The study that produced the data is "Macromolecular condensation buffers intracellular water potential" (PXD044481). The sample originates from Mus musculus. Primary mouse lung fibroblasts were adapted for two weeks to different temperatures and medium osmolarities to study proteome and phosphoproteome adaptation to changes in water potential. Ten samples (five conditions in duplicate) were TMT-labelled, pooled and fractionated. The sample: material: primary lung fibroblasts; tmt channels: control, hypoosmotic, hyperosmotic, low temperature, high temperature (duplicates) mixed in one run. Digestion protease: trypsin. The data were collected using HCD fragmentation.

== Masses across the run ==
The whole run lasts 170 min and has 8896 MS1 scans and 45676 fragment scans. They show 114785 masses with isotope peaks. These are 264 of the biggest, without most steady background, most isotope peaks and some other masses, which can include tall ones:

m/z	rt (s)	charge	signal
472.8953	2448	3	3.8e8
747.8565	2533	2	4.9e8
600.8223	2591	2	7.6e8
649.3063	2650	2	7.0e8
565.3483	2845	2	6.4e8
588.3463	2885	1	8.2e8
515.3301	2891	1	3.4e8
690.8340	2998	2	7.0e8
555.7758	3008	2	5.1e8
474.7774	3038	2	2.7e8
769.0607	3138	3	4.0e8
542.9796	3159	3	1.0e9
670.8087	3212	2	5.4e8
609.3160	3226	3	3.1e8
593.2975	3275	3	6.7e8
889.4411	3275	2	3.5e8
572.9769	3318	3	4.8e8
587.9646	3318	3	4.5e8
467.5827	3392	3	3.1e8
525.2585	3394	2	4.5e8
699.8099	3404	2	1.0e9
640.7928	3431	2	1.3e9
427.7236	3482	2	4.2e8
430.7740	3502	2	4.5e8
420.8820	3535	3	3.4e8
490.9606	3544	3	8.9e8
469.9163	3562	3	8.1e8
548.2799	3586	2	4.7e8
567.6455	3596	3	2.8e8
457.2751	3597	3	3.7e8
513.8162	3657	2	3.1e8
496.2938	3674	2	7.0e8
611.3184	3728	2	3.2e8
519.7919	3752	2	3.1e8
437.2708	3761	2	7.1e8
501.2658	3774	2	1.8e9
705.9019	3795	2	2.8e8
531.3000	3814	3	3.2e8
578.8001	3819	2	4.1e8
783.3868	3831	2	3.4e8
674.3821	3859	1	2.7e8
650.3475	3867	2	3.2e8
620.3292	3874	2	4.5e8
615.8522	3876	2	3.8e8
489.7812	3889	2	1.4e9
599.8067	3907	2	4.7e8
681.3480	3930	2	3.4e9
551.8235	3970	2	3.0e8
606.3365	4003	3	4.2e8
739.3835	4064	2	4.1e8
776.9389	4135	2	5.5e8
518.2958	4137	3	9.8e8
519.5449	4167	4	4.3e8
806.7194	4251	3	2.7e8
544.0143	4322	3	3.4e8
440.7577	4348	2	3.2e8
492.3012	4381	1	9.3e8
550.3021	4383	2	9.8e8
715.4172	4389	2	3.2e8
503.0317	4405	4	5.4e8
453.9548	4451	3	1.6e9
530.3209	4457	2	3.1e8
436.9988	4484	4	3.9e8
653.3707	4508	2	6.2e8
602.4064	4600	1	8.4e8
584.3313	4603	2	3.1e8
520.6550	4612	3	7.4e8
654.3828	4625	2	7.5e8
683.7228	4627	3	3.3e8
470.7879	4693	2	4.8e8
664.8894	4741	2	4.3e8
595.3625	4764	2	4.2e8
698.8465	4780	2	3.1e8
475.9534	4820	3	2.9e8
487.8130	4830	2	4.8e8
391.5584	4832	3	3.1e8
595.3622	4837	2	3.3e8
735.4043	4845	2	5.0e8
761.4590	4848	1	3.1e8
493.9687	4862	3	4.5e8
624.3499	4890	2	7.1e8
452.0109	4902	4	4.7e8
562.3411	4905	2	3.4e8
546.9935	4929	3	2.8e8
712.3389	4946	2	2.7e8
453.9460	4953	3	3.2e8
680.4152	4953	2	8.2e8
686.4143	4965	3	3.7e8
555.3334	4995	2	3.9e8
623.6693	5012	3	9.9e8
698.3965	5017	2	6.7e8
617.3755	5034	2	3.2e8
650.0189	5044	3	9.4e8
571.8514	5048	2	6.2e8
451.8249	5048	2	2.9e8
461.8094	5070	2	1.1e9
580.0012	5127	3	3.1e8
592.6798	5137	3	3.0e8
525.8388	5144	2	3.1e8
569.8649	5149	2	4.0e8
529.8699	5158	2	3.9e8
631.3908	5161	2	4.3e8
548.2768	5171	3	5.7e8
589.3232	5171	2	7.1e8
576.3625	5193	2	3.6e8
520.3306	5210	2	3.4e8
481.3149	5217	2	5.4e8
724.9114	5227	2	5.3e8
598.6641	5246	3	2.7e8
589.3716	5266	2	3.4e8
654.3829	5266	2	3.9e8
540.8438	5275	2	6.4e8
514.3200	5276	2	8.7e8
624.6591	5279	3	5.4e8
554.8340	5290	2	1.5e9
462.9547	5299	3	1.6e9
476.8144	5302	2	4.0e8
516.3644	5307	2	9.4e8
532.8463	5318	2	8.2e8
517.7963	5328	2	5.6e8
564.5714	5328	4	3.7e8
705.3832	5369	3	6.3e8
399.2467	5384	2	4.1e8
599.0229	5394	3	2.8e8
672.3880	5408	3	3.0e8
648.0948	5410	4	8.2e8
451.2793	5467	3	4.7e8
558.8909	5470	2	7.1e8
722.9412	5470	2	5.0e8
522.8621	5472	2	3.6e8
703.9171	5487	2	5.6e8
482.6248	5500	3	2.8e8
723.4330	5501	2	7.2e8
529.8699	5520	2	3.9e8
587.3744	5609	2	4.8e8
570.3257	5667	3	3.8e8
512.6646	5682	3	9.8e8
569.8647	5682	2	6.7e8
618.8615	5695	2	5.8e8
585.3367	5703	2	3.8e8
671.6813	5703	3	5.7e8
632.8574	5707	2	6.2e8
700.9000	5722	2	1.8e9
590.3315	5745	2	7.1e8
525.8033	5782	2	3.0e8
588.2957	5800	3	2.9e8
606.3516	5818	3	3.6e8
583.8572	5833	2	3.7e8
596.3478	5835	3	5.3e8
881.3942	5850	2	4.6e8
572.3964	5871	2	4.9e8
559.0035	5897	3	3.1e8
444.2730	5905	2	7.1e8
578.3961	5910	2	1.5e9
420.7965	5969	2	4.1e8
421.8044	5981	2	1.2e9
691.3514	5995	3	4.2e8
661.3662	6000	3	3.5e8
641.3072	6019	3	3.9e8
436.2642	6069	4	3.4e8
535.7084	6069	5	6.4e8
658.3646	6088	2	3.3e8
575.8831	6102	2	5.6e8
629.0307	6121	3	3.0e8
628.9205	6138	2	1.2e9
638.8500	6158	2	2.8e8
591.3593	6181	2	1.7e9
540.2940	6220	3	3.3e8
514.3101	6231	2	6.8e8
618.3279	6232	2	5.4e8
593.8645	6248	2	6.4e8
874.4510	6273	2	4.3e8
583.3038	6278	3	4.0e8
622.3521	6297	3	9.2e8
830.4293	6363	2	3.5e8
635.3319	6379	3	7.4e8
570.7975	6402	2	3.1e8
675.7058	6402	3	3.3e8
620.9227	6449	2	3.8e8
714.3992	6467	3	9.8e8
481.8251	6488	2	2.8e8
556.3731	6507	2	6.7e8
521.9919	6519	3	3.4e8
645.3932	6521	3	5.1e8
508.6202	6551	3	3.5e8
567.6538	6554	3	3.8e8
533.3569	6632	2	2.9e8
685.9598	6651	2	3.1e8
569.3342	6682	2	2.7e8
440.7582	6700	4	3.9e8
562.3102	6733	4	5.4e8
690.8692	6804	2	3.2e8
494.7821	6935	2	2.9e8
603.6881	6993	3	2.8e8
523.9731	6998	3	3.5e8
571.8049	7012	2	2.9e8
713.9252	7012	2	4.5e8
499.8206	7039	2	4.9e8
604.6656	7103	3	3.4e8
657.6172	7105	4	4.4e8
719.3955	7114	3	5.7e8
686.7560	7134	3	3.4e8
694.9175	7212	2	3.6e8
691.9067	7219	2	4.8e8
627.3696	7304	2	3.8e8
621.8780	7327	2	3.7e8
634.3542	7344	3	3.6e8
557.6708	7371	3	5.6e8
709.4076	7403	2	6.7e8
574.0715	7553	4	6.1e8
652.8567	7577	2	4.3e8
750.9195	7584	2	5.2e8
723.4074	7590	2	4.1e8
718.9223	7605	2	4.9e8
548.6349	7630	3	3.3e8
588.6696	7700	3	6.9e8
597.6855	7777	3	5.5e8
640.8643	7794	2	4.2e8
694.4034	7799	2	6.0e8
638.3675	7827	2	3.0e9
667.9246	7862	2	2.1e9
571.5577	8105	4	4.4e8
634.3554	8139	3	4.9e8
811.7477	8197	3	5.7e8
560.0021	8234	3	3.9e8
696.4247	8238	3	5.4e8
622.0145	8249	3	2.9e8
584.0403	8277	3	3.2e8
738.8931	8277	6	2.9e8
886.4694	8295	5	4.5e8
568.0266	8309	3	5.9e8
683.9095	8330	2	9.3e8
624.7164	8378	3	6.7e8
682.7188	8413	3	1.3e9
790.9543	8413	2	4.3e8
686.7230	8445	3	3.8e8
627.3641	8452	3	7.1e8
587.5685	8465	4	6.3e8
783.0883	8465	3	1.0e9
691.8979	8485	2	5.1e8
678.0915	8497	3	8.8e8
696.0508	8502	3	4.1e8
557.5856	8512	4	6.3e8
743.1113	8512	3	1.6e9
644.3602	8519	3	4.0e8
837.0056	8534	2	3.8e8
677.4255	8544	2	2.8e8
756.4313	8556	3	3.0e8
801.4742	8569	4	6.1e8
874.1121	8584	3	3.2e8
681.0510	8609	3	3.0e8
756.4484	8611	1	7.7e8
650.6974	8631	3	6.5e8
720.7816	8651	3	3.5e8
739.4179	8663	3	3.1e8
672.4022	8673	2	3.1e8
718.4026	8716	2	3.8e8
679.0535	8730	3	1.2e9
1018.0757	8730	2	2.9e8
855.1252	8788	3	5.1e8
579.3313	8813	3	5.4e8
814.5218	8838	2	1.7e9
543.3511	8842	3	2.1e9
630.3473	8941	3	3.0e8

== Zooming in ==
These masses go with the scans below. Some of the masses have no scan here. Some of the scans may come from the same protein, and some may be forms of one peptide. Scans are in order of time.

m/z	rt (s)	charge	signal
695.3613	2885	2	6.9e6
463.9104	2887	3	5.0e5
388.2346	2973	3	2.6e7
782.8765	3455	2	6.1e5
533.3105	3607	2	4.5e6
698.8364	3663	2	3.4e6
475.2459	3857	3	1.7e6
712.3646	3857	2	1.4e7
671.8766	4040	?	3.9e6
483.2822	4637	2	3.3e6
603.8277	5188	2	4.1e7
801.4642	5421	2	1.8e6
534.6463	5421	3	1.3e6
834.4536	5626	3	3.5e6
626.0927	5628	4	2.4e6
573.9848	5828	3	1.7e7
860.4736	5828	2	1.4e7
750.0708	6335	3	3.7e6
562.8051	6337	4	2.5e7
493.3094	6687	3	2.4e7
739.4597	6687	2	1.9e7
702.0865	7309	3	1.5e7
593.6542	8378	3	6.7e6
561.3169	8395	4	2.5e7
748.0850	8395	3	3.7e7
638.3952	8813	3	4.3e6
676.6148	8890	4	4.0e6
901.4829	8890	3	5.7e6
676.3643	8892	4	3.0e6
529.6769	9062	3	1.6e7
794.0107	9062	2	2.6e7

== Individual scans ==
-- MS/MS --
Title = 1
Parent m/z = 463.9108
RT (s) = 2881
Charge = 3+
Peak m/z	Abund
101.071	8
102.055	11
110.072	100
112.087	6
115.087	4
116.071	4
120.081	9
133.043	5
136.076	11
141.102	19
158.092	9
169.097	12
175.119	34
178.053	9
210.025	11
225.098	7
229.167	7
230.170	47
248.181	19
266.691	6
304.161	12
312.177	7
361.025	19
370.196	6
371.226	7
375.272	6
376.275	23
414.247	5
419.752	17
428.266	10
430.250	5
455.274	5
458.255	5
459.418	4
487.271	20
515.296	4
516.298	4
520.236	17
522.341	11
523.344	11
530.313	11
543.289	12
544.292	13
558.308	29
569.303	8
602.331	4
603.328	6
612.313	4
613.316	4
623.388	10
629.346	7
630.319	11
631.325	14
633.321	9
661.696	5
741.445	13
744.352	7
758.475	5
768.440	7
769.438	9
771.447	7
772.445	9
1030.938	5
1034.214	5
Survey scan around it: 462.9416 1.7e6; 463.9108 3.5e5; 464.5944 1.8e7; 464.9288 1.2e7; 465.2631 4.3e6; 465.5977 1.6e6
Best match: [TMT6plex]-AEGAAQLSEER
Match confidence: high
Explained peaks:
whole tag	230.170
y1+	175.119
b4+	558.308
b3+	487.271
y4+	520.236
y2+	304.161
a4+	530.313
E immonium	102.055
y5+	633.321
y1-NH3+	158.092
Q immonium	101.071
y6-NH3+	744.352
b5+	629.346
R-NH3 immonium	112.087
b2+	430.250

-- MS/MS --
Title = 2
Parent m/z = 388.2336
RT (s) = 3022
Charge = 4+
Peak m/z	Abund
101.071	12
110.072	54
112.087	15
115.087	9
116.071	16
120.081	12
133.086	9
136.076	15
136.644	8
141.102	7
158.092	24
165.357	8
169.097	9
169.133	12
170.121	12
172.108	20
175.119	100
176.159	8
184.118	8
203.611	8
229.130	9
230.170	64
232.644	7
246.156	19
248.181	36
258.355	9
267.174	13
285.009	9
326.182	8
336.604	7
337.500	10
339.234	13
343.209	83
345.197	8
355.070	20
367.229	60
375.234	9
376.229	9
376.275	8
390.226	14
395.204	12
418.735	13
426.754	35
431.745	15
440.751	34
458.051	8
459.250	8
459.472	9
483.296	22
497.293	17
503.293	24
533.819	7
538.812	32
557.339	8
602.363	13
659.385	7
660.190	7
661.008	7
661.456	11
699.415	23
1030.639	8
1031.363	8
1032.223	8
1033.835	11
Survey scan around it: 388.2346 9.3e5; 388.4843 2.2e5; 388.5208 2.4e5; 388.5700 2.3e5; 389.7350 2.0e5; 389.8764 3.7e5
Best match: [TMT6plex]-RHQQTITIPAR
Match confidence: high
Explained peaks:
y1+	175.119
y3+	343.209
whole tag	230.170
H immonium	110.072
b5++	440.751
b7-H2O++	538.812
y1-NH3+	158.092
y3++	172.108
y2+	246.156
b6++	497.293
R-NH3 immonium	112.087
b5-H2O++	431.745
b4++	390.226
Q immonium	101.071
y2-NH3+	229.130
y3-NH3+	326.182
y5+	557.339

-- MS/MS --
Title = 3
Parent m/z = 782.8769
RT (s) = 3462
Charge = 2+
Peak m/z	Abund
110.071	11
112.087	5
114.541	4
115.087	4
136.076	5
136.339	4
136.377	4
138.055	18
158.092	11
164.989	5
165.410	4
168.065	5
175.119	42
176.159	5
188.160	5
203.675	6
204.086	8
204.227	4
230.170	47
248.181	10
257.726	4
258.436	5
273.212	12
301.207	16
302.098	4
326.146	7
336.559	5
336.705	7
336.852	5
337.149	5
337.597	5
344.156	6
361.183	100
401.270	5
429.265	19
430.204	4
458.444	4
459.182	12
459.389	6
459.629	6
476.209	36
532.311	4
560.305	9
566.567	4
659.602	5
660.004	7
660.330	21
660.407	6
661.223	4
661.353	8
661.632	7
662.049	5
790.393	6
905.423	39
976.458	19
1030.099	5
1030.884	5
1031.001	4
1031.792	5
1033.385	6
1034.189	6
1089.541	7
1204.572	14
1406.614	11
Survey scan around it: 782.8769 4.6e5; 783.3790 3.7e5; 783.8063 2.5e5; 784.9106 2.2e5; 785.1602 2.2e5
Best match: [TMT6plex]-AQMTEDAIDGER
Match confidence: high
Explained peaks:
y3+	361.183
whole tag	230.170
y1+	175.119
b6+	905.423
y4+	476.209
y6+	660.330
b2+	429.265
b7+	976.458
b1+	301.207
b9+	1204.572
y4-NH3+	459.182
a1+	273.212
y1-NH3+	158.092
b3+	560.305
b4+	661.353
b8+	1089.541
y3-NH3+	344.156
b5+	790.393
R-NH3 immonium	112.087
a2+	401.270
int. DGE	302.098
a3+	532.311

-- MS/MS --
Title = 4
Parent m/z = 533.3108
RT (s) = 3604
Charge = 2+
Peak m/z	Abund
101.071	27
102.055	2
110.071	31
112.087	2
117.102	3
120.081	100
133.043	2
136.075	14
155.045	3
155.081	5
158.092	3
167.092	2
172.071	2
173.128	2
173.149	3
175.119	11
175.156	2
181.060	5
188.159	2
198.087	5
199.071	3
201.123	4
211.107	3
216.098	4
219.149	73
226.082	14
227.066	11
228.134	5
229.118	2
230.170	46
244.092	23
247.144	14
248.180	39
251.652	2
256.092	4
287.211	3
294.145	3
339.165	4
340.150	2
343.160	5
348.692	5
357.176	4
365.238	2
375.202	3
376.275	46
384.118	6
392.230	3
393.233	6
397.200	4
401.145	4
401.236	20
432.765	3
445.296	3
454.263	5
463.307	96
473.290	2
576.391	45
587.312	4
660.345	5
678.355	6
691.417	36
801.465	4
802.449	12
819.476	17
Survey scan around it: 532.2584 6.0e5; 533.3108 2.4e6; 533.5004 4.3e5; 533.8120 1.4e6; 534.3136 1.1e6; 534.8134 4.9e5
Best match: FVQDLSK[TMT6plex]
Match confidence: high
Explained peaks:
F immonium	120.081
y2+	463.307
a2+	219.149
y1+	376.275
whole tag	230.170
y3+	576.391
y4+	691.417
Q immonium	101.071
int. QD	244.092
y5-H2O++	401.236
y5+	819.476
b2+	247.144
y5-NH3+	802.449
int. VQ	228.134
int. VQD	343.160
int. QDL	357.176
y5-H2O+	801.465
int. QD-CO	216.098
int. LS	201.123
b3+	375.202
y2-H2O+	445.296
int. DL	229.118
int. LS-CO	173.128

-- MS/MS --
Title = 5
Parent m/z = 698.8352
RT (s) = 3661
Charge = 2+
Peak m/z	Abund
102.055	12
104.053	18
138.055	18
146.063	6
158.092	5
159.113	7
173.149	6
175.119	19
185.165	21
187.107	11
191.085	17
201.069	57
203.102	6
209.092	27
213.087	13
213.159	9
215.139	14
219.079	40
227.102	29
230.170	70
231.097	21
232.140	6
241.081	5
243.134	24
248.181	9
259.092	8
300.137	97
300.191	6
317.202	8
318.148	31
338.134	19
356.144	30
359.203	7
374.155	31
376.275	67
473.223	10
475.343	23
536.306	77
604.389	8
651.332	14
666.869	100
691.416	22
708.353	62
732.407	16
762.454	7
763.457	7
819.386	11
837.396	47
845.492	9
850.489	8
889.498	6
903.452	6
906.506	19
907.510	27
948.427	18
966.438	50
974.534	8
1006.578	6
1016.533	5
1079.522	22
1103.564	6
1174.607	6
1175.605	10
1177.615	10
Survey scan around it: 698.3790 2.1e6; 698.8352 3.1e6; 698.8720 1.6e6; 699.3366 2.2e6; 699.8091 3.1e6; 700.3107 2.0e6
Best match: MSVIEEGDC[Carbamidomethyl]K[TMT6plex]
Match confidence: high
Explained peaks:
b3-H2O+	300.137
y2+	536.306
whole tag	230.170
y1+	376.275
y4+	708.353
b2-H2O+	201.069
y6+	966.438
y5+	837.396
b2+	219.079
b3+	318.148
int. IE	243.134
y7+	1079.522
int. EE-CO	231.097
int. VI-CO	185.165
M immonium	104.053
y6-H2O+	948.427
a2+	191.085
y3+	651.332
int. IE-CO	215.139
E immonium	102.055
y5-H2O+	819.386
int. SV	187.107
int. VI	213.159
int. EE	259.092
int. SV-CO	159.113
int. SVI	300.191
int. EE-H2O	241.081

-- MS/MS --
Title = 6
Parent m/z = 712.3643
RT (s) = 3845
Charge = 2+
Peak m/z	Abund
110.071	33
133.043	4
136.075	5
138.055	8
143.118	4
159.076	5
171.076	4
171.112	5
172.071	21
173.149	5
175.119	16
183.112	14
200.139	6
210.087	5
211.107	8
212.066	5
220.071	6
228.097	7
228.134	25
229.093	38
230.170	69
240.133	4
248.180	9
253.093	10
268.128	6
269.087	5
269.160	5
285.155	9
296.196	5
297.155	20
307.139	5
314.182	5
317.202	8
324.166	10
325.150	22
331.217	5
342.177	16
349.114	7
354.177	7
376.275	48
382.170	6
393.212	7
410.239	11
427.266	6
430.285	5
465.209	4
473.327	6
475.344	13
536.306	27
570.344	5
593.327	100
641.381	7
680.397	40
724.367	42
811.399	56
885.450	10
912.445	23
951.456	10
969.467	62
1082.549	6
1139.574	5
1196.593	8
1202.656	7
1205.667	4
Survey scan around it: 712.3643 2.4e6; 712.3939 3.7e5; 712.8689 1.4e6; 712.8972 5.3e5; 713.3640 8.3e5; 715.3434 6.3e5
Best match: LNGGLGTSMGC[Carbamidomethyl]K[TMT6plex]
Match confidence: high
Explained peaks:
y3+	593.327
whole tag	230.170
y7+	969.467
y5+	811.399
y1+	376.275
y4+	724.367
int. NGG	229.093
y2+	536.306
b2+	228.134
y6+	912.445
b4-NH3+	325.150
int. NG	172.071
b4+	342.177
y7-H2O+	951.456
b4-H2O+	324.166
b3+	285.155
b2-NH3+	211.107
y10+	1196.593
y8+	1082.549
b3-NH3+	268.128
a2+	200.139
a4+	314.182
int. GL	171.112
int. GT	159.076
y9+	1139.574
C(cam) immonium	133.043
int. GL-CO	143.118

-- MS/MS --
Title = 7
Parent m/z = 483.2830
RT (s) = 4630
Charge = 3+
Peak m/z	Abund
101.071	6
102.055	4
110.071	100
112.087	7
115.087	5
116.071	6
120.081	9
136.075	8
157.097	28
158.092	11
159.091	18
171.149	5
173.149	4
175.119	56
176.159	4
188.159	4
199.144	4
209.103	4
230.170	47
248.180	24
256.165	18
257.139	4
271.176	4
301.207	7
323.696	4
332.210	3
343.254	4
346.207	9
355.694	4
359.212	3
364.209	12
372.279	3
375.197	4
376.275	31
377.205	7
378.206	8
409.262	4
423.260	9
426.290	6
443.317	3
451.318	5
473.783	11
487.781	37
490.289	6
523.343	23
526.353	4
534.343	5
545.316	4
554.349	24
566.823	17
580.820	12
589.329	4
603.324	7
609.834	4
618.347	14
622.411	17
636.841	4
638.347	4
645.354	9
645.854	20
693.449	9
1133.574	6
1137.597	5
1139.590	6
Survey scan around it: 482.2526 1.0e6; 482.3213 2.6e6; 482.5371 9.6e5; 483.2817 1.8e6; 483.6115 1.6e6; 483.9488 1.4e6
Best match: [TMT6plex]-EK[TMT6plex]EEWLR
Match confidence: low
Explained peaks:
y1+	175.119
whole tag	230.170
b4++	487.781
W immonium	159.091
b5++	580.820
y1-NH3+	158.092
b3++	423.260
R-NH3 immonium	112.087
y4+	603.324
E immonium	102.055
y6++	545.316
y2-NH3+	271.176
b1+	359.212

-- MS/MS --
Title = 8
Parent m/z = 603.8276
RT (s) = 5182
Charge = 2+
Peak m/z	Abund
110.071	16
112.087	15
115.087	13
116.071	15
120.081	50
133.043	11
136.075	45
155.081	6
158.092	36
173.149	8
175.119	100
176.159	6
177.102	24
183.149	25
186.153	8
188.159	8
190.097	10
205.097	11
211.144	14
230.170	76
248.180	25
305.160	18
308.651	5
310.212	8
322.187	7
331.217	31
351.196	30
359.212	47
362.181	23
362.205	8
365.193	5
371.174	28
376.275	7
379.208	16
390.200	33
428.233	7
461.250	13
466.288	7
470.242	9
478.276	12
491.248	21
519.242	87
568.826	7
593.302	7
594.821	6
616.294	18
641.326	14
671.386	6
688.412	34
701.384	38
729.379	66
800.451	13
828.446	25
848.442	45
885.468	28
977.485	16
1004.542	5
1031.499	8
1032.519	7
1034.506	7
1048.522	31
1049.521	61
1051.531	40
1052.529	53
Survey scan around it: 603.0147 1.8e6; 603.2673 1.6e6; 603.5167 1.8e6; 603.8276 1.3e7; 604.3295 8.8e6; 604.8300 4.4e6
Best match: [TMT6plex]-EC[Carbamidomethyl]PIVGFR
Match confidence: high
Explained peaks:
y1+	175.119
b2+	519.242
whole tag	230.170
b4+	729.379
F immonium	120.081
b1+	359.212
y7+	848.442
a4+	701.384
y1-NH3+	158.092
y6+	688.412
a1+	331.217
b6+	885.468
int. C[Carbamidomethyl]PI	371.174
int. PI-CO	183.149
b5+	828.446
int. GF-CO	177.102
y3-NH3+	362.181
a2+	491.248
b3+	616.294
y2-NH3+	305.160
y3+	379.208
R-NH3 immonium	112.087
int. PI	211.144
y4-NH3+	461.250
a5+	800.451
y4+	478.276
int. GF	205.097
C(cam) immonium	133.043
int. C[Carbamidomethyl]PIV	470.242
int. PIV	310.212
y2+	322.187
p-H2O++	594.821
y6-NH3+	671.386

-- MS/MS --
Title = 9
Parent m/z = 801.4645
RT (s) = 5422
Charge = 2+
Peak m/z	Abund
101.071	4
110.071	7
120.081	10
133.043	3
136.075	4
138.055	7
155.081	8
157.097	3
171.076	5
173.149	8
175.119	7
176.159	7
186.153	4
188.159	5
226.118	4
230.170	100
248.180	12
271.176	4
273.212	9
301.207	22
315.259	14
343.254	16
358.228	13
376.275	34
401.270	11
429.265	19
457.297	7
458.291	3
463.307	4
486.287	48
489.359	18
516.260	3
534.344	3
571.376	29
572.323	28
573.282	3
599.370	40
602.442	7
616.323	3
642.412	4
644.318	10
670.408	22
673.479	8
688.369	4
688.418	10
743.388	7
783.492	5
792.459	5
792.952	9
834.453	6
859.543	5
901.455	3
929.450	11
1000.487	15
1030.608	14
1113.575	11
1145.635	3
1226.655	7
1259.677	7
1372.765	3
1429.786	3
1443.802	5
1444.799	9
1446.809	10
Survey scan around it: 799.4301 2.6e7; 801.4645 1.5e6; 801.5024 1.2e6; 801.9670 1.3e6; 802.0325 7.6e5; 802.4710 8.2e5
Best match: [TMT6plex]-INDGNGEAILK[TMT6plex]
Match confidence: high
Explained peaks:
whole tag	230.170
y1+	376.275
b3+	572.323
y2+	489.359
b1+	343.254
b8+	1000.487
y8+	1030.608
a1+	315.259
b9+	1113.575
b7+	929.450
p-NH3++	792.952
y4+	673.479
y10+	1259.677
b2+	457.297
y3+	602.442
b5+	743.388
b10+	1226.655
p-H2O++	792.459
y6+	859.543
a7+	901.455
y9+	1145.635

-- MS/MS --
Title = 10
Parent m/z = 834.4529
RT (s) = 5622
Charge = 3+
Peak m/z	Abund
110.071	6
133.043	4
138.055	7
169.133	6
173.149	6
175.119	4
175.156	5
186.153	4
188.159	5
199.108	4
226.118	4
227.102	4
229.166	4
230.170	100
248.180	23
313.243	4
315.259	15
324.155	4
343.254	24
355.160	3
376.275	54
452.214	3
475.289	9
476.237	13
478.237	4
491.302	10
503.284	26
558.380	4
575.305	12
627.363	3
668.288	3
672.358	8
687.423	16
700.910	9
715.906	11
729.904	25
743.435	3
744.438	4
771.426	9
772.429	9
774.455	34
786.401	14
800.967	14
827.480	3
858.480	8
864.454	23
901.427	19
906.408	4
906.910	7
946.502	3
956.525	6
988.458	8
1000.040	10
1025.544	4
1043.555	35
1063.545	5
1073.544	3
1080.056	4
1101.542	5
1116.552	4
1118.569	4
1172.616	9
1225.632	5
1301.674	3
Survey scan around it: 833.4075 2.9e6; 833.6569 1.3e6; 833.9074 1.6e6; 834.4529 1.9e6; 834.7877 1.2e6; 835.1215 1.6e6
Best match: [TMT6plex]-LC[Carbamidomethyl]PADDSIK[TMT6plex]PGDSPVDK[TMT6plex]
Match confidence: high
Explained peaks:
whole tag	230.170
y1+	376.275
y8+	1043.555
y5+	774.455
b2+	503.284
b9++	729.904
b1+	343.254
b12++	864.454
b6+	901.427
y4+	687.423
a1+	315.259
b5+	786.401
y11++	800.967
y2+	491.302
y15++	1000.040
a2+	475.289
y9++	700.910
y12++	858.480
b7+	988.458
b16++	1063.545
b8+	1101.542
int. SIK[TMT6plex]	558.380
y16++	1080.056
y8-H2O+	1025.544
C(cam) immonium	133.043
y7+	946.502
int. K[TMT6plex]PGD	627.363
a8+	1073.544

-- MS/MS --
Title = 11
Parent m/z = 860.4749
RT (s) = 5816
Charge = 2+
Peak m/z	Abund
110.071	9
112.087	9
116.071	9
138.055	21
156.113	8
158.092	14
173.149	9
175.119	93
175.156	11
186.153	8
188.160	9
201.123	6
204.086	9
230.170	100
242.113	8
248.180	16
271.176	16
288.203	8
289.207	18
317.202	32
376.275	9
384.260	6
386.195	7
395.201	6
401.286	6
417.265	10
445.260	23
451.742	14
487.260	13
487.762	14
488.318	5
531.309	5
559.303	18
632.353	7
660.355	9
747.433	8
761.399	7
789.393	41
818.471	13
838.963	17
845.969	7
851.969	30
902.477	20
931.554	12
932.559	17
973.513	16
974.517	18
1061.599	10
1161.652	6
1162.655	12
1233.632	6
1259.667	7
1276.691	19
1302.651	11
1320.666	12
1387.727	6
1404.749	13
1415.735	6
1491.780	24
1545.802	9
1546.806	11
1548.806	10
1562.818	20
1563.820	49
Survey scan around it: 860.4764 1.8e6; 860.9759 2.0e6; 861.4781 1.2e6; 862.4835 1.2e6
Best match: [TMT6plex]-SQNTELASTASLLR
Match confidence: high
Explained peaks:
whole tag	230.170
y1+	175.119
b5+	789.393
b1+	317.202
b2+	445.260
b6+	902.477
b7+ M+1	974.517
b3+	559.303
a1+	289.207
y2-NH3+	271.176
b7+	973.513
y1-NH3+	158.092
y8+	818.471
y9+	931.554
a2+	417.265
b4+	660.355
R-NH3 immonium	112.087
y7+	747.433
y2+	288.203
a4+	632.353
a5+	761.399
y3-NH3+	384.260
y3+	401.286
int. SL	201.123
y11+	1161.652
a3+	531.309
y4+	488.318

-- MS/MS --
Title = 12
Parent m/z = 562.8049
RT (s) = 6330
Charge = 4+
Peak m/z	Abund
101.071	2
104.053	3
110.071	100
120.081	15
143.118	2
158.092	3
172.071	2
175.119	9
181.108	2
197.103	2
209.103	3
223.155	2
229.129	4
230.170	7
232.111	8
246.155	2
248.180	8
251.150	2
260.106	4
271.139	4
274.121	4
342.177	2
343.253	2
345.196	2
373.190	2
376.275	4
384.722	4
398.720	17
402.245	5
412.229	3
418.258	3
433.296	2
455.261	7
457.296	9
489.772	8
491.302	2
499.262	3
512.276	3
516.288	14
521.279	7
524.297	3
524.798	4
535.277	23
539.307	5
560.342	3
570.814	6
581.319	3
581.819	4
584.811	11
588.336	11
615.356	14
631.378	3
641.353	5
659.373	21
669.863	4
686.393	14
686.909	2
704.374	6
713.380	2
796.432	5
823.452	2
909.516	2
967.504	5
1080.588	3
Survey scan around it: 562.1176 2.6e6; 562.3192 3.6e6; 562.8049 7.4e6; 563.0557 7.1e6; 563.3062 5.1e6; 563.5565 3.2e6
Best match: [TMT6plex]-INMAHLC[Carbamidomethyl]VIGSHAVNGVAR
Match confidence: high
Explained peaks:
H immonium	110.071
b7++	535.277
b4+	659.373
b5++	398.720
y5+	516.288
y7+	686.393
y6+	615.356
b3+	588.336
b8++	584.811
y1+	175.119
b2+	457.296
int. C[Carbamidomethyl]V-CO	232.111
b6++	455.261
whole tag	230.170
b11-H2O++	704.374
y10+	967.504
b5+	796.432
b9++	641.353
y4+	402.245
int. VNG	271.139
int. C[Carbamidomethyl]V	260.106
y12-NH3++	581.819
int. LC[Carbamidomethyl]	274.121
b10++	669.863
y2-NH3+	229.129
a3+	560.342
a4+	631.378
y11+	1080.588
y5-NH3+	499.262
M immonium	104.053
y8++	412.229
y1-NH3+	158.092
int. AH	209.103
int. LC[Carbamidomethyl]V	373.190
b1+	343.253
int. NG	172.071
int. HL	251.150
b11++	713.380
b6+	909.516
int. AVNG	342.177
y8+	823.452
int. HL-CO	223.155
y2+	246.155
int. AH-CO	181.108

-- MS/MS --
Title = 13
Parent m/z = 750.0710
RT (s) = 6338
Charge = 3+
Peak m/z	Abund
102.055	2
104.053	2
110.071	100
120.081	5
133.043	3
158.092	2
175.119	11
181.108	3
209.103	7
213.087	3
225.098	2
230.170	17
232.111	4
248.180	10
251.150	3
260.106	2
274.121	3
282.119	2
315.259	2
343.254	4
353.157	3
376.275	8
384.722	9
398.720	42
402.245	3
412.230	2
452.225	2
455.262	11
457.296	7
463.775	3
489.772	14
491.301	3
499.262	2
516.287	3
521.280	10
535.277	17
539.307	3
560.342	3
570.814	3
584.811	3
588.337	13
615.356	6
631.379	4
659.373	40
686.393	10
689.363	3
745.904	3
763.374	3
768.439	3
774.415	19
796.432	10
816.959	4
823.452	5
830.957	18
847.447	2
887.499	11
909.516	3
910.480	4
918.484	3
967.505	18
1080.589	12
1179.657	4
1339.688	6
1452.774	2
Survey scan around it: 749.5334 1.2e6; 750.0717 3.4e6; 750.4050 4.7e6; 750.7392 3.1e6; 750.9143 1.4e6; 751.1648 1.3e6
The same neutral mass as scan 12, at another charge and at about the same time. Recurring here: that scan's y4+, y5+, y6+, y7+, y8+, y8++, y10+ and y11+.
Best match: [TMT6plex]-INMAHLC[Carbamidomethyl]VIGSHAVNGVAR
Match confidence: high
Explained peaks:
H immonium	110.071
b5++	398.720
b4+	659.373
y10+	967.505
whole tag	230.170
b7++	535.277
b3+	588.337
y11+	1080.589
b6++	455.262
y1+	175.119
y7+	686.393
b5+	796.432
b2+	457.296
int. AH	209.103
y13+	1339.688
y6+	615.356
y8+	823.452
y12+	1179.657
a4+	631.379
int. C[Carbamidomethyl]V-CO	232.111
b1+	343.254
y9+	910.480
b8++	584.811
y5+	516.287
int. LC[Carbamidomethyl]	274.121
int. GSHA	353.157
a3+	560.342
a5+	768.439
int. AH-CO	181.108
y4+	402.245
C(cam) immonium	133.043
b6+	909.516
int. HL	251.150
a1+	315.259
y1-NH3+	158.092
int. C[Carbamidomethyl]V	260.106
y8++	412.230
M immonium	104.053
int. GSH	282.119
y5-NH3+	499.262
int. SH	225.098
y14+	1452.774

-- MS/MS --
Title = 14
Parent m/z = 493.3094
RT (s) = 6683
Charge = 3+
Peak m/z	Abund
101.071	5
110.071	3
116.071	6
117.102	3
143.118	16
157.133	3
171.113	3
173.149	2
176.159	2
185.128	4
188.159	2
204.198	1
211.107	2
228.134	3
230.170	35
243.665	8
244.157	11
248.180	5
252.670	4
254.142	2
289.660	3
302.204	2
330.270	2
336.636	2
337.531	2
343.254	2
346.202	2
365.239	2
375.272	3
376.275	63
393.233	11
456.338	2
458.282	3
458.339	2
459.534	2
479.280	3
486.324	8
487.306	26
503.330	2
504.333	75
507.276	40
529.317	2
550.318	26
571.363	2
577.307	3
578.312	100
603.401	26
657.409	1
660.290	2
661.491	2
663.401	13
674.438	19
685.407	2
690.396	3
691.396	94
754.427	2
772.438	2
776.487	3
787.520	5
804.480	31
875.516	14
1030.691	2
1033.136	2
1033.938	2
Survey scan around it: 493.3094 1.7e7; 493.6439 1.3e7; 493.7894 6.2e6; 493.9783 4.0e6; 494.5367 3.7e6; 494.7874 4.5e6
Best match: [TMT6plex]-YNALLAVQK[TMT6plex]
Match confidence: high
Explained peaks:
b3+	578.312
b4+	691.396
y2+	504.333
y1+	376.275
b2+	507.276
whole tag	230.170
b5+	804.480
a3+	550.318
y3+	603.401
p-H2O+++	487.306
y4+	674.438
int. AV-CO	143.118
b6+	875.516
a4+	663.401
y2-NH3++	244.157
b1+	393.233
y7++	486.324
Q immonium	101.071
y5+	787.520
int. AL	185.128
y2++	252.670
int. AV	171.113
int. AL-CO	157.133
a5+	776.487
a2+	479.280
int. VQ	228.134
a1+	365.239
y3++	302.204
y4-NH3+	657.409

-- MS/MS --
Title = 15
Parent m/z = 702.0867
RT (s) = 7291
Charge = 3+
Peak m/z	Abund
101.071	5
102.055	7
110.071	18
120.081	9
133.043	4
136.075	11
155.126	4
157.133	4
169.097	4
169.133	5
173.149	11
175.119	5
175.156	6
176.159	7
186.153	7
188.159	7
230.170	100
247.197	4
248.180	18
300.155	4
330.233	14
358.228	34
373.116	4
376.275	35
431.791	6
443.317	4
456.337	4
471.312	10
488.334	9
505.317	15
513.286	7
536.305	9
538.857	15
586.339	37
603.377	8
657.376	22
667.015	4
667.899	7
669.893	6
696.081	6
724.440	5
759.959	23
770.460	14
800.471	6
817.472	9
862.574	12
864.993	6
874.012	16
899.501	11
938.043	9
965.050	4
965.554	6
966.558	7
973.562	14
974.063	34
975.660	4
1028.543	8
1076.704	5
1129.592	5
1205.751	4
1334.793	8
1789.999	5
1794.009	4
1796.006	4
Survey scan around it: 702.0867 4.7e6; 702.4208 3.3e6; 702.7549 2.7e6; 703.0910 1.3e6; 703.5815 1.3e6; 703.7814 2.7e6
Best match: [TMT6plex]-QLDAIEETIK[TMT6plex]EK[TMT6plex]
Match confidence: high
Explained peaks:
whole tag	230.170
b3+	586.339
y1+	376.275
b1+	358.228
y9++	759.959
b4+	657.376
y11++	874.012
y2+	505.317
y5++	538.857
b5+	770.460
a1+	330.233
y3+	862.574
b6+	899.501
b2+	471.312
y4++	488.334
y10++	817.472
y6++	603.377
b7+	1028.543
y7+	1334.793
E immonium	102.055
y7++	667.899
b11++	864.993
y3++	431.791
p-H2O+++	696.081
b10++	800.471
y8++	724.440
b8+	1129.592
y5+	1076.704
Q immonium	101.071
y4+	975.660
int. LDA	300.155
y6+	1205.751
a2+	443.317

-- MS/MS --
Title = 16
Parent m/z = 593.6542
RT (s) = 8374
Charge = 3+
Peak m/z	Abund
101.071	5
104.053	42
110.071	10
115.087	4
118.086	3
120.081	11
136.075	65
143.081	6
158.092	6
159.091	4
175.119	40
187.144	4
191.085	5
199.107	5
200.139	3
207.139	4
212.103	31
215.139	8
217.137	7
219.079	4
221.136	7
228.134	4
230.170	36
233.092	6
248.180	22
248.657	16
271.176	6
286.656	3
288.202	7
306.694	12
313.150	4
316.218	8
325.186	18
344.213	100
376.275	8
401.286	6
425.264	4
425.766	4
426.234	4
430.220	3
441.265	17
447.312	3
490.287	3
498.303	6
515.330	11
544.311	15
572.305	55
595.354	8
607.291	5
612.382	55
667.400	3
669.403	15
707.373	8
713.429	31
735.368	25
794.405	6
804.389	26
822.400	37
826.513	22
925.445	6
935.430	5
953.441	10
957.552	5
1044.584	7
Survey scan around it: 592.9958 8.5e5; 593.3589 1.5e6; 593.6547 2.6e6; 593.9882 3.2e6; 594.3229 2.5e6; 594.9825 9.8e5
Best match: [TMT6plex]-NPMYSMITPNILR
Match confidence: high
Explained peaks:
b1+	344.213
Y immonium	136.075
b3+	572.305
y5+	612.382
M immonium	104.053
y1+	175.119
b5+	822.400
whole tag	230.170
int. PN	212.103
y6+	713.429
b5-H2O+	804.389
b4+	735.368
y7+	826.513
int. PNI	325.186
b2+	441.265
a3+	544.311
y5++	306.694
y4+	515.330
b6+	953.441
int. IT	215.139
a4+	707.373
y5-NH3+	595.354
a1+	316.218
y2+	288.202
y9+	1044.584
y4-NH3+	498.303
a5+	794.405
y2-NH3+	271.176
y1-NH3+	158.092
a6+	925.445
y3+	401.286
y8+	957.552
int. SM-CO	191.085
int. TP	199.107
b6-H2O+	935.430
int. IT-CO	187.144
int. TPN	313.150
int. NI	228.134
int. ITPN	426.234
int. SM	219.079
int. NI-CO	200.139

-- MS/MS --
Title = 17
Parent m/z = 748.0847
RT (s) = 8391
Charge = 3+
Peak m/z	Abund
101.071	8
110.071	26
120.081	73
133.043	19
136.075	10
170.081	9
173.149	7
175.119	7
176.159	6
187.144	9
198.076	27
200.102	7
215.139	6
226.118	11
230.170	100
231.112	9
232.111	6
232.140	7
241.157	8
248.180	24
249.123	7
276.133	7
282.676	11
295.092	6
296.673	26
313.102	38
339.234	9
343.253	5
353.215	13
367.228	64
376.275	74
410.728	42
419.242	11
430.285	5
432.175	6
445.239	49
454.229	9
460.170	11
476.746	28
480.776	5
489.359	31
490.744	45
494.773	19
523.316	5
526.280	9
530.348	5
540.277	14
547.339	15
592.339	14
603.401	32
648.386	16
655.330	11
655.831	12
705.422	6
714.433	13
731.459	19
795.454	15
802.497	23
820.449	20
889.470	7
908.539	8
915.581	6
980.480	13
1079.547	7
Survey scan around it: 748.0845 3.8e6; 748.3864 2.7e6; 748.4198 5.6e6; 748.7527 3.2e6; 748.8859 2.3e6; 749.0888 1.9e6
Best match: [TMT6plex]-HPQLDC[Carbamidomethyl]VFTLAQNLK[TMT6plex]
Match confidence: high
Explained peaks:
whole tag	230.170
y1+	376.275
F immonium	120.081
b1+	367.228
b6++	490.744
b5++	410.728
y3+	603.401
y2+	489.359
H immonium	110.071
b3++	296.673
y5+	802.497
b5+	820.449
y4+	731.459
C(cam) immonium	133.043
b7++	540.277
b3+	592.339
b4++	353.215
b6+	980.480
y4-NH3+	714.433
b9-H2O++ M+1	655.831
int. PQ	226.118
b9-H2O++	655.330
a1+	339.234
int. TL-CO	187.144
int. PQLD	454.229
int. FT-H2O	231.112
Q immonium	101.071
int. AQ	200.102
b7+	1079.547
int. FT	249.123
b4+	705.422
int. TL	215.139
y6+	915.581

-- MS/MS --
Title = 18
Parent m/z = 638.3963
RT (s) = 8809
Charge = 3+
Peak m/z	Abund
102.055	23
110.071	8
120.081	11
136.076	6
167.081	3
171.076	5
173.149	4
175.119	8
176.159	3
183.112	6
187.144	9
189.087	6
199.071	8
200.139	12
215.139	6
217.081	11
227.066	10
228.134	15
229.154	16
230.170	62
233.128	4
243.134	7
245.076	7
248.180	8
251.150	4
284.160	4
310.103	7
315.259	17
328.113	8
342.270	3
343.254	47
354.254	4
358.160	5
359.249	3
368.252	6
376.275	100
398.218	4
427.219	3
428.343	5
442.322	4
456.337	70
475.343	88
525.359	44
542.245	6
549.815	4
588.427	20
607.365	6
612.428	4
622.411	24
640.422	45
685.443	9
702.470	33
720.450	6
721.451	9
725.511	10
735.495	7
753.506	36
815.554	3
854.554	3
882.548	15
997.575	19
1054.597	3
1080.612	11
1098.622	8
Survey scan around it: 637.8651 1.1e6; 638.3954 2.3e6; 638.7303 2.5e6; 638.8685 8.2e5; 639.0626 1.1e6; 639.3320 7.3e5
Best match: [TMT6plex]-ILPSLEDTLNLVK[TMT6plex]
Match confidence: high
Explained peaks:
y1+	376.275
y2+	475.343
b2+	456.337
whole tag	230.170
b1+	343.254
b4+	640.422
b5+	753.506
y4+	702.470
b4-H2O+	622.411
E immonium	102.055
y3+	588.427
b7+	997.575
a1+	315.259
int. LN	228.134
b6+	882.548
int. LN-CO	200.139
b8-H2O+	1080.612
int. DT	217.081
a5+	725.511
int. ED-H2O	227.066
y4-NH3+	685.443
int. TL-CO	187.144
int. DT-H2O	199.071
b8+	1098.622
int. ED	245.076
int. LE	243.134
b5-H2O+	735.495
int. DT-CO	189.087
int. TL	215.139
int. PSLED	542.245
int. LED	358.160
a2+	428.343
a4+	612.428
y5+	815.554
a6+	854.554
y1-NH3+	359.249
int. PSLE	427.219

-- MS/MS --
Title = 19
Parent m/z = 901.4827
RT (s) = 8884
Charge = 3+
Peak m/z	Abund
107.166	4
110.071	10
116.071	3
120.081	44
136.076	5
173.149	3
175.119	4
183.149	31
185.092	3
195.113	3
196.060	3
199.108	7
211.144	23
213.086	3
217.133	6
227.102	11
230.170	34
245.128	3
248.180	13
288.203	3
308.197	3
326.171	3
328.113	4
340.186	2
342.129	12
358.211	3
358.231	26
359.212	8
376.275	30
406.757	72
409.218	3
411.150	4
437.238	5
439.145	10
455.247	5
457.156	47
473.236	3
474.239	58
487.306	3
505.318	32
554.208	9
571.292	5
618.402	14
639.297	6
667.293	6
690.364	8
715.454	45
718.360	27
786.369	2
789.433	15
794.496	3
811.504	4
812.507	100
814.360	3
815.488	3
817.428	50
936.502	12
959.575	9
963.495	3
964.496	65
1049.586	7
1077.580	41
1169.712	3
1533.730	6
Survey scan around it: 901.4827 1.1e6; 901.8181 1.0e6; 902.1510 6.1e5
Best match: [TMT6plex]-EDPFVFIPEDDPLFPPIEK[TMT6plex]
Match confidence: high
Explained peaks:
y5+	812.507
y5++	406.757
b6+	964.496
b2+	474.239
b5+	817.428
int. PEDD	457.156
y4+	715.454
F immonium	120.081
b7+	1077.580
whole tag	230.170
y2+	505.318
int. IP-CO	183.149
y1+	376.275
b4+	718.360
y4++	358.231
int. IP	211.144
a5+	789.433
y3+	618.402
int. PED	342.129
a6+	936.502
int. PE	227.102
int. PEDDP	554.208
y6+	959.575
a4+	690.364
b1+	359.212
a7+	1049.586
int. PE-CO	199.108
b11+	1533.730
int. PF-CO	217.133
int. PEDDPL	667.293
int. PPIE	437.238
b3+	571.292
int. DDP	328.113
y8+	1169.712
int. PF	245.128
int. DPL	326.171
int. PP	195.113
y2-H2O+	487.306
int. DP	213.086
int. FIP	358.211
int. DP-CO	185.092
y5-H2O+	794.496
int. DPLF	473.236
int. PPI	308.197
int. IPE	340.186

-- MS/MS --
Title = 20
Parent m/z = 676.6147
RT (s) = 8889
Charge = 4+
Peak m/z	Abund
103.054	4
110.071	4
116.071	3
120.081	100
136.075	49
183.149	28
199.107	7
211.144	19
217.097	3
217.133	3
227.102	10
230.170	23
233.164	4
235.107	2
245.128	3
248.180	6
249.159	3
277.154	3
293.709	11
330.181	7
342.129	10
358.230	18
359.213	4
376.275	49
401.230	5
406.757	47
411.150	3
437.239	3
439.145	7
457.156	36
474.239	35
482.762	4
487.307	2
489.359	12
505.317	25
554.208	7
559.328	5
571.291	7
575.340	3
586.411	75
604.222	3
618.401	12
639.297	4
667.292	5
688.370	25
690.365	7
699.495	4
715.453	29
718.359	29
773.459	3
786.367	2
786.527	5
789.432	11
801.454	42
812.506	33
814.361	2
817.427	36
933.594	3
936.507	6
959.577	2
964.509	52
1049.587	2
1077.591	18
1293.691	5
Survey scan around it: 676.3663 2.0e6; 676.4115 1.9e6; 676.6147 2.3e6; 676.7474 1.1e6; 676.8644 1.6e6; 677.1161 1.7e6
Best match: [TMT6plex]-EDPFVFIPEDDPLFPPIEK[TMT6plex] selected as M+1
Match confidence: high
Explained peaks:
F immonium	120.081
y1+	376.275
y5++	406.757
b5+	817.427
int. PEDD	457.156
b2+	474.239
y5+	812.506
b4+	718.359
y4+	715.453
int. IP-CO	183.149
y2+	505.317
whole tag	230.170
int. IP	211.144
y4++	358.230
y3+	618.401
a5+	789.432
int. PED	342.129
int. PE	227.102
b3+	571.291
int. PE-CO	199.107
a4+	690.365
int. PEDDP	554.208
int. PEDDPL	667.292
b1+	359.213
int. PF	245.128
int. PF-CO	217.133
int. PPIE	437.239
y2-H2O+	487.307
y6+	959.577

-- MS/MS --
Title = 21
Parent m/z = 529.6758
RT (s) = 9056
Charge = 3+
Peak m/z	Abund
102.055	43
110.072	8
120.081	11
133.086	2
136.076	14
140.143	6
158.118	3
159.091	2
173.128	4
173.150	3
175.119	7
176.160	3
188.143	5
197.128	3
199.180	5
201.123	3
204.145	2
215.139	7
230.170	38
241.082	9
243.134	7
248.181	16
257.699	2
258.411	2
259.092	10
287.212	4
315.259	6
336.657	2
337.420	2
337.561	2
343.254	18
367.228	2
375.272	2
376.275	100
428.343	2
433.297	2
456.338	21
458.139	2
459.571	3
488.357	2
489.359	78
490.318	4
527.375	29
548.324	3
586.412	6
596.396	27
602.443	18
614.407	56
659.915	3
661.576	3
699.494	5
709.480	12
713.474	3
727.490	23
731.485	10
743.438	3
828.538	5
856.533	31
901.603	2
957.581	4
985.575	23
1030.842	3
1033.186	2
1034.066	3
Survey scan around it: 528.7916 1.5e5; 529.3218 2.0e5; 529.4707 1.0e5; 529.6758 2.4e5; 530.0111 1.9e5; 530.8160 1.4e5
Best match: [TMT6plex]-LLASLEELIK[TMT6plex]
Match confidence: high
Explained peaks:
y1+	376.275
y2+	489.359
b4+	614.407
E immonium	102.055
whole tag	230.170
b6+	856.533
b3+	527.375
b4-H2O+	596.396
b5+	727.490
b7+	985.575
b2+	456.338
y3+	602.443
b1+	343.254
b5-H2O+	709.480
y4+	731.485
int. EE	259.092
int. EE-H2O	241.082
int. LE-CO	215.139
int. LE	243.134
a1+	315.259
a4+	586.412
a5+	699.494
a6+	828.538
a7+	957.581
int. SL-CO	173.128
int. SL	201.123
y4-H2O+	713.474
a2+	428.343

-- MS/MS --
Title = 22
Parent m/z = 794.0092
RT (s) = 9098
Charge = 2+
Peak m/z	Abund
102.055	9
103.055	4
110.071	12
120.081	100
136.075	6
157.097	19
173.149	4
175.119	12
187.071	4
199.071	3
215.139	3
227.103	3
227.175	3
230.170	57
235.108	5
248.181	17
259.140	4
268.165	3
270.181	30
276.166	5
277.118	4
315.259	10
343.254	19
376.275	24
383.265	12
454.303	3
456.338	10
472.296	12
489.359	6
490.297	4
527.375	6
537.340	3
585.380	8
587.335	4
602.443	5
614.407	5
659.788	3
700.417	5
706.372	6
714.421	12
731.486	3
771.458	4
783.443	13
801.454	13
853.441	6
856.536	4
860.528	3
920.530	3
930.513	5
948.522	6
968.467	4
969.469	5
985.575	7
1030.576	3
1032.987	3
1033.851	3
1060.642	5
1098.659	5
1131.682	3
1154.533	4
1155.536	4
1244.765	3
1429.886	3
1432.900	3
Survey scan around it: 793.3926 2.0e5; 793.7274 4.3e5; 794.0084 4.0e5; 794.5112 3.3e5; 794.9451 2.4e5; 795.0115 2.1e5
Same neutral mass as scan 21, in a different charge state. Recurring here: scan 21's b3+, b4+, b6+, b7+, y1+, y2+, y3+ and y4+.
Best match: [TMT6plex]-LLASLEELIK[TMT6plex]
Match confidence: high
Explained peaks:
whole tag	230.170
y1+	376.275
b1+	343.254
a1+	315.259
b2+	456.338
E immonium	102.055
b7+	985.575
b3+	527.375
y2+	489.359
y3+	602.443
b4+	614.407
b8+	1098.659
y7+	1060.642
b6+	856.536
y5+	860.528
y8+	1131.682
y9+	1244.765
y4+	731.486
Probable second peptide in the scan: [TMT6plex]-IEIESFFEGEDFSETLTR [z=3] - y1+ 175.119, y2+ 276.166, b2+ 472.296, y4+ 490.297, b3+ 585.380, y6+ 706.372, b4+ 714.421, b5+ 801.454, y7+ 853.441, b6+ 948.522, y8+ 968.467, y10+ 1154.533

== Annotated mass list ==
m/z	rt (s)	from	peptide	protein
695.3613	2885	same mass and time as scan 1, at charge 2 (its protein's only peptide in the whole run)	[TMT6plex]-AEGAAQLSEER	Bcl2l13 (rests on one peptide)
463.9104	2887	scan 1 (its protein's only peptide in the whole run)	[TMT6plex]-AEGAAQLSEER	Bcl2l13 (rests on one peptide)
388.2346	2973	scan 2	[TMT6plex]-RHQQTITIPAR	C3 of Bos taurus, a contaminant
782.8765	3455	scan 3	[TMT6plex]-AQMTEDAIDGER	C3 of Bos taurus, a contaminant
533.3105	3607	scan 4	FVQDLSK[TMT6plex]	Ugp2
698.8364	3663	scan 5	MSVIEEGDC[Carbamidomethyl]K[TMT6plex]	Pygb
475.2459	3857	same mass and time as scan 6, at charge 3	LNGGLGTSMGC[Carbamidomethyl]K[TMT6plex]	Ugp2
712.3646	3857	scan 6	LNGGLGTSMGC[Carbamidomethyl]K[TMT6plex]	Ugp2
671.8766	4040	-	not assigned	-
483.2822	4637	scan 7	[TMT6plex]-EK[TMT6plex]EEWLR (uncertain)	Utrn, if the peptide is right
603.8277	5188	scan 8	[TMT6plex]-EC[Carbamidomethyl]PIVGFR	Utrn
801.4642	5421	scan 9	[TMT6plex]-INDGNGEAILK[TMT6plex]	C3 of Bos taurus, a contaminant
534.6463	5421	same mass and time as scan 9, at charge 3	[TMT6plex]-INDGNGEAILK[TMT6plex]	C3 of Bos taurus, a contaminant
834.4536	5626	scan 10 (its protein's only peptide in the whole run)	[TMT6plex]-LC[Carbamidomethyl]PADDSIK[TMT6plex]PGDSPVDK[TMT6plex]	Upf3b (rests on one peptide)
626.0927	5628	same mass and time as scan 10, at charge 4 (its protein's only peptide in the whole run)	[TMT6plex]-LC[Carbamidomethyl]PADDSIK[TMT6plex]PGDSPVDK[TMT6plex]	Upf3b (rests on one peptide)
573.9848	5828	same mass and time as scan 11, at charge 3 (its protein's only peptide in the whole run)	[TMT6plex]-SQNTELASTASLLR	Jund (rests on one peptide)
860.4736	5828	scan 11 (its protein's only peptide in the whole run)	[TMT6plex]-SQNTELASTASLLR	Jund (rests on one peptide)
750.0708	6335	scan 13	[TMT6plex]-INMAHLC[Carbamidomethyl]VIGSHAVNGVAR	Pygb
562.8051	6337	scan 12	[TMT6plex]-INMAHLC[Carbamidomethyl]VIGSHAVNGVAR	Pygb
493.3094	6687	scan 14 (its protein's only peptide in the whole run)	[TMT6plex]-YNALLAVQK[TMT6plex]	Atp6v1h (rests on one peptide)
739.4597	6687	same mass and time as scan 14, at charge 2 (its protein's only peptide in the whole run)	[TMT6plex]-YNALLAVQK[TMT6plex]	Atp6v1h (rests on one peptide)
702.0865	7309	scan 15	[TMT6plex]-QLDAIEETIK[TMT6plex]EK[TMT6plex]	Utrn
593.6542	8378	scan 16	[TMT6plex]-NPMYSMITPNILR	C3 of Bos taurus, a contaminant
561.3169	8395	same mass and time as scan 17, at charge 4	[TMT6plex]-HPQLDC[Carbamidomethyl]VFTLAQNLK[TMT6plex]	Utrn
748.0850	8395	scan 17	[TMT6plex]-HPQLDC[Carbamidomethyl]VFTLAQNLK[TMT6plex]	Utrn
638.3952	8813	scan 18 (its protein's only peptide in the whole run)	[TMT6plex]-ILPSLEDTLNLVK[TMT6plex]	Dus2 (rests on one peptide)
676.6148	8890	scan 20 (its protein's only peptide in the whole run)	[TMT6plex]-EDPFVFIPEDDPLFPPIEK[TMT6plex] selected as M+1	Nsun2 (rests on one peptide)
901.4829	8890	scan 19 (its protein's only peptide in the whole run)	[TMT6plex]-EDPFVFIPEDDPLFPPIEK[TMT6plex]	Nsun2 (rests on one peptide)
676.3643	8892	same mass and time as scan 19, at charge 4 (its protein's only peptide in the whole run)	[TMT6plex]-EDPFVFIPEDDPLFPPIEK[TMT6plex]	Nsun2 (rests on one peptide)
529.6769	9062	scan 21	[TMT6plex]-LLASLEELIK[TMT6plex]	Utrn
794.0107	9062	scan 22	[TMT6plex]-LLASLEELIK[TMT6plex]	Utrn

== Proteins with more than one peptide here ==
- Scans 2, 3, 9 and 16: 4 peptides of Complement C3 (C3, Q2UVX4, Bos taurus), a common contaminant. These scans cover residues 23-35, 292-302, 880-890 and 987-998 of its 1661 residues.
- Scans 4 and 6: 2 peptides of UTP--glucose-1-phosphate uridylyltransferase (Ugp2, Q91ZJ5). These scans cover residues 4-10 and 113-124 of its 508 residues.
- Scans 5, 12 and 13: 2 peptides of Glycogen phosphorylase, brain form (Pygb, Q8CI94). These scans cover residues 429-438 and 440-458 of its 843 residues.
- Scans 8, 15, 17, 21 and 22: 4 peptides of Utrophin (Utrn, E9Q6R7). These scans cover residues 806-817, 2278-2292, 2562-2571 and 3073-3080 of its 3430 residues. Scan 7 may belong here too.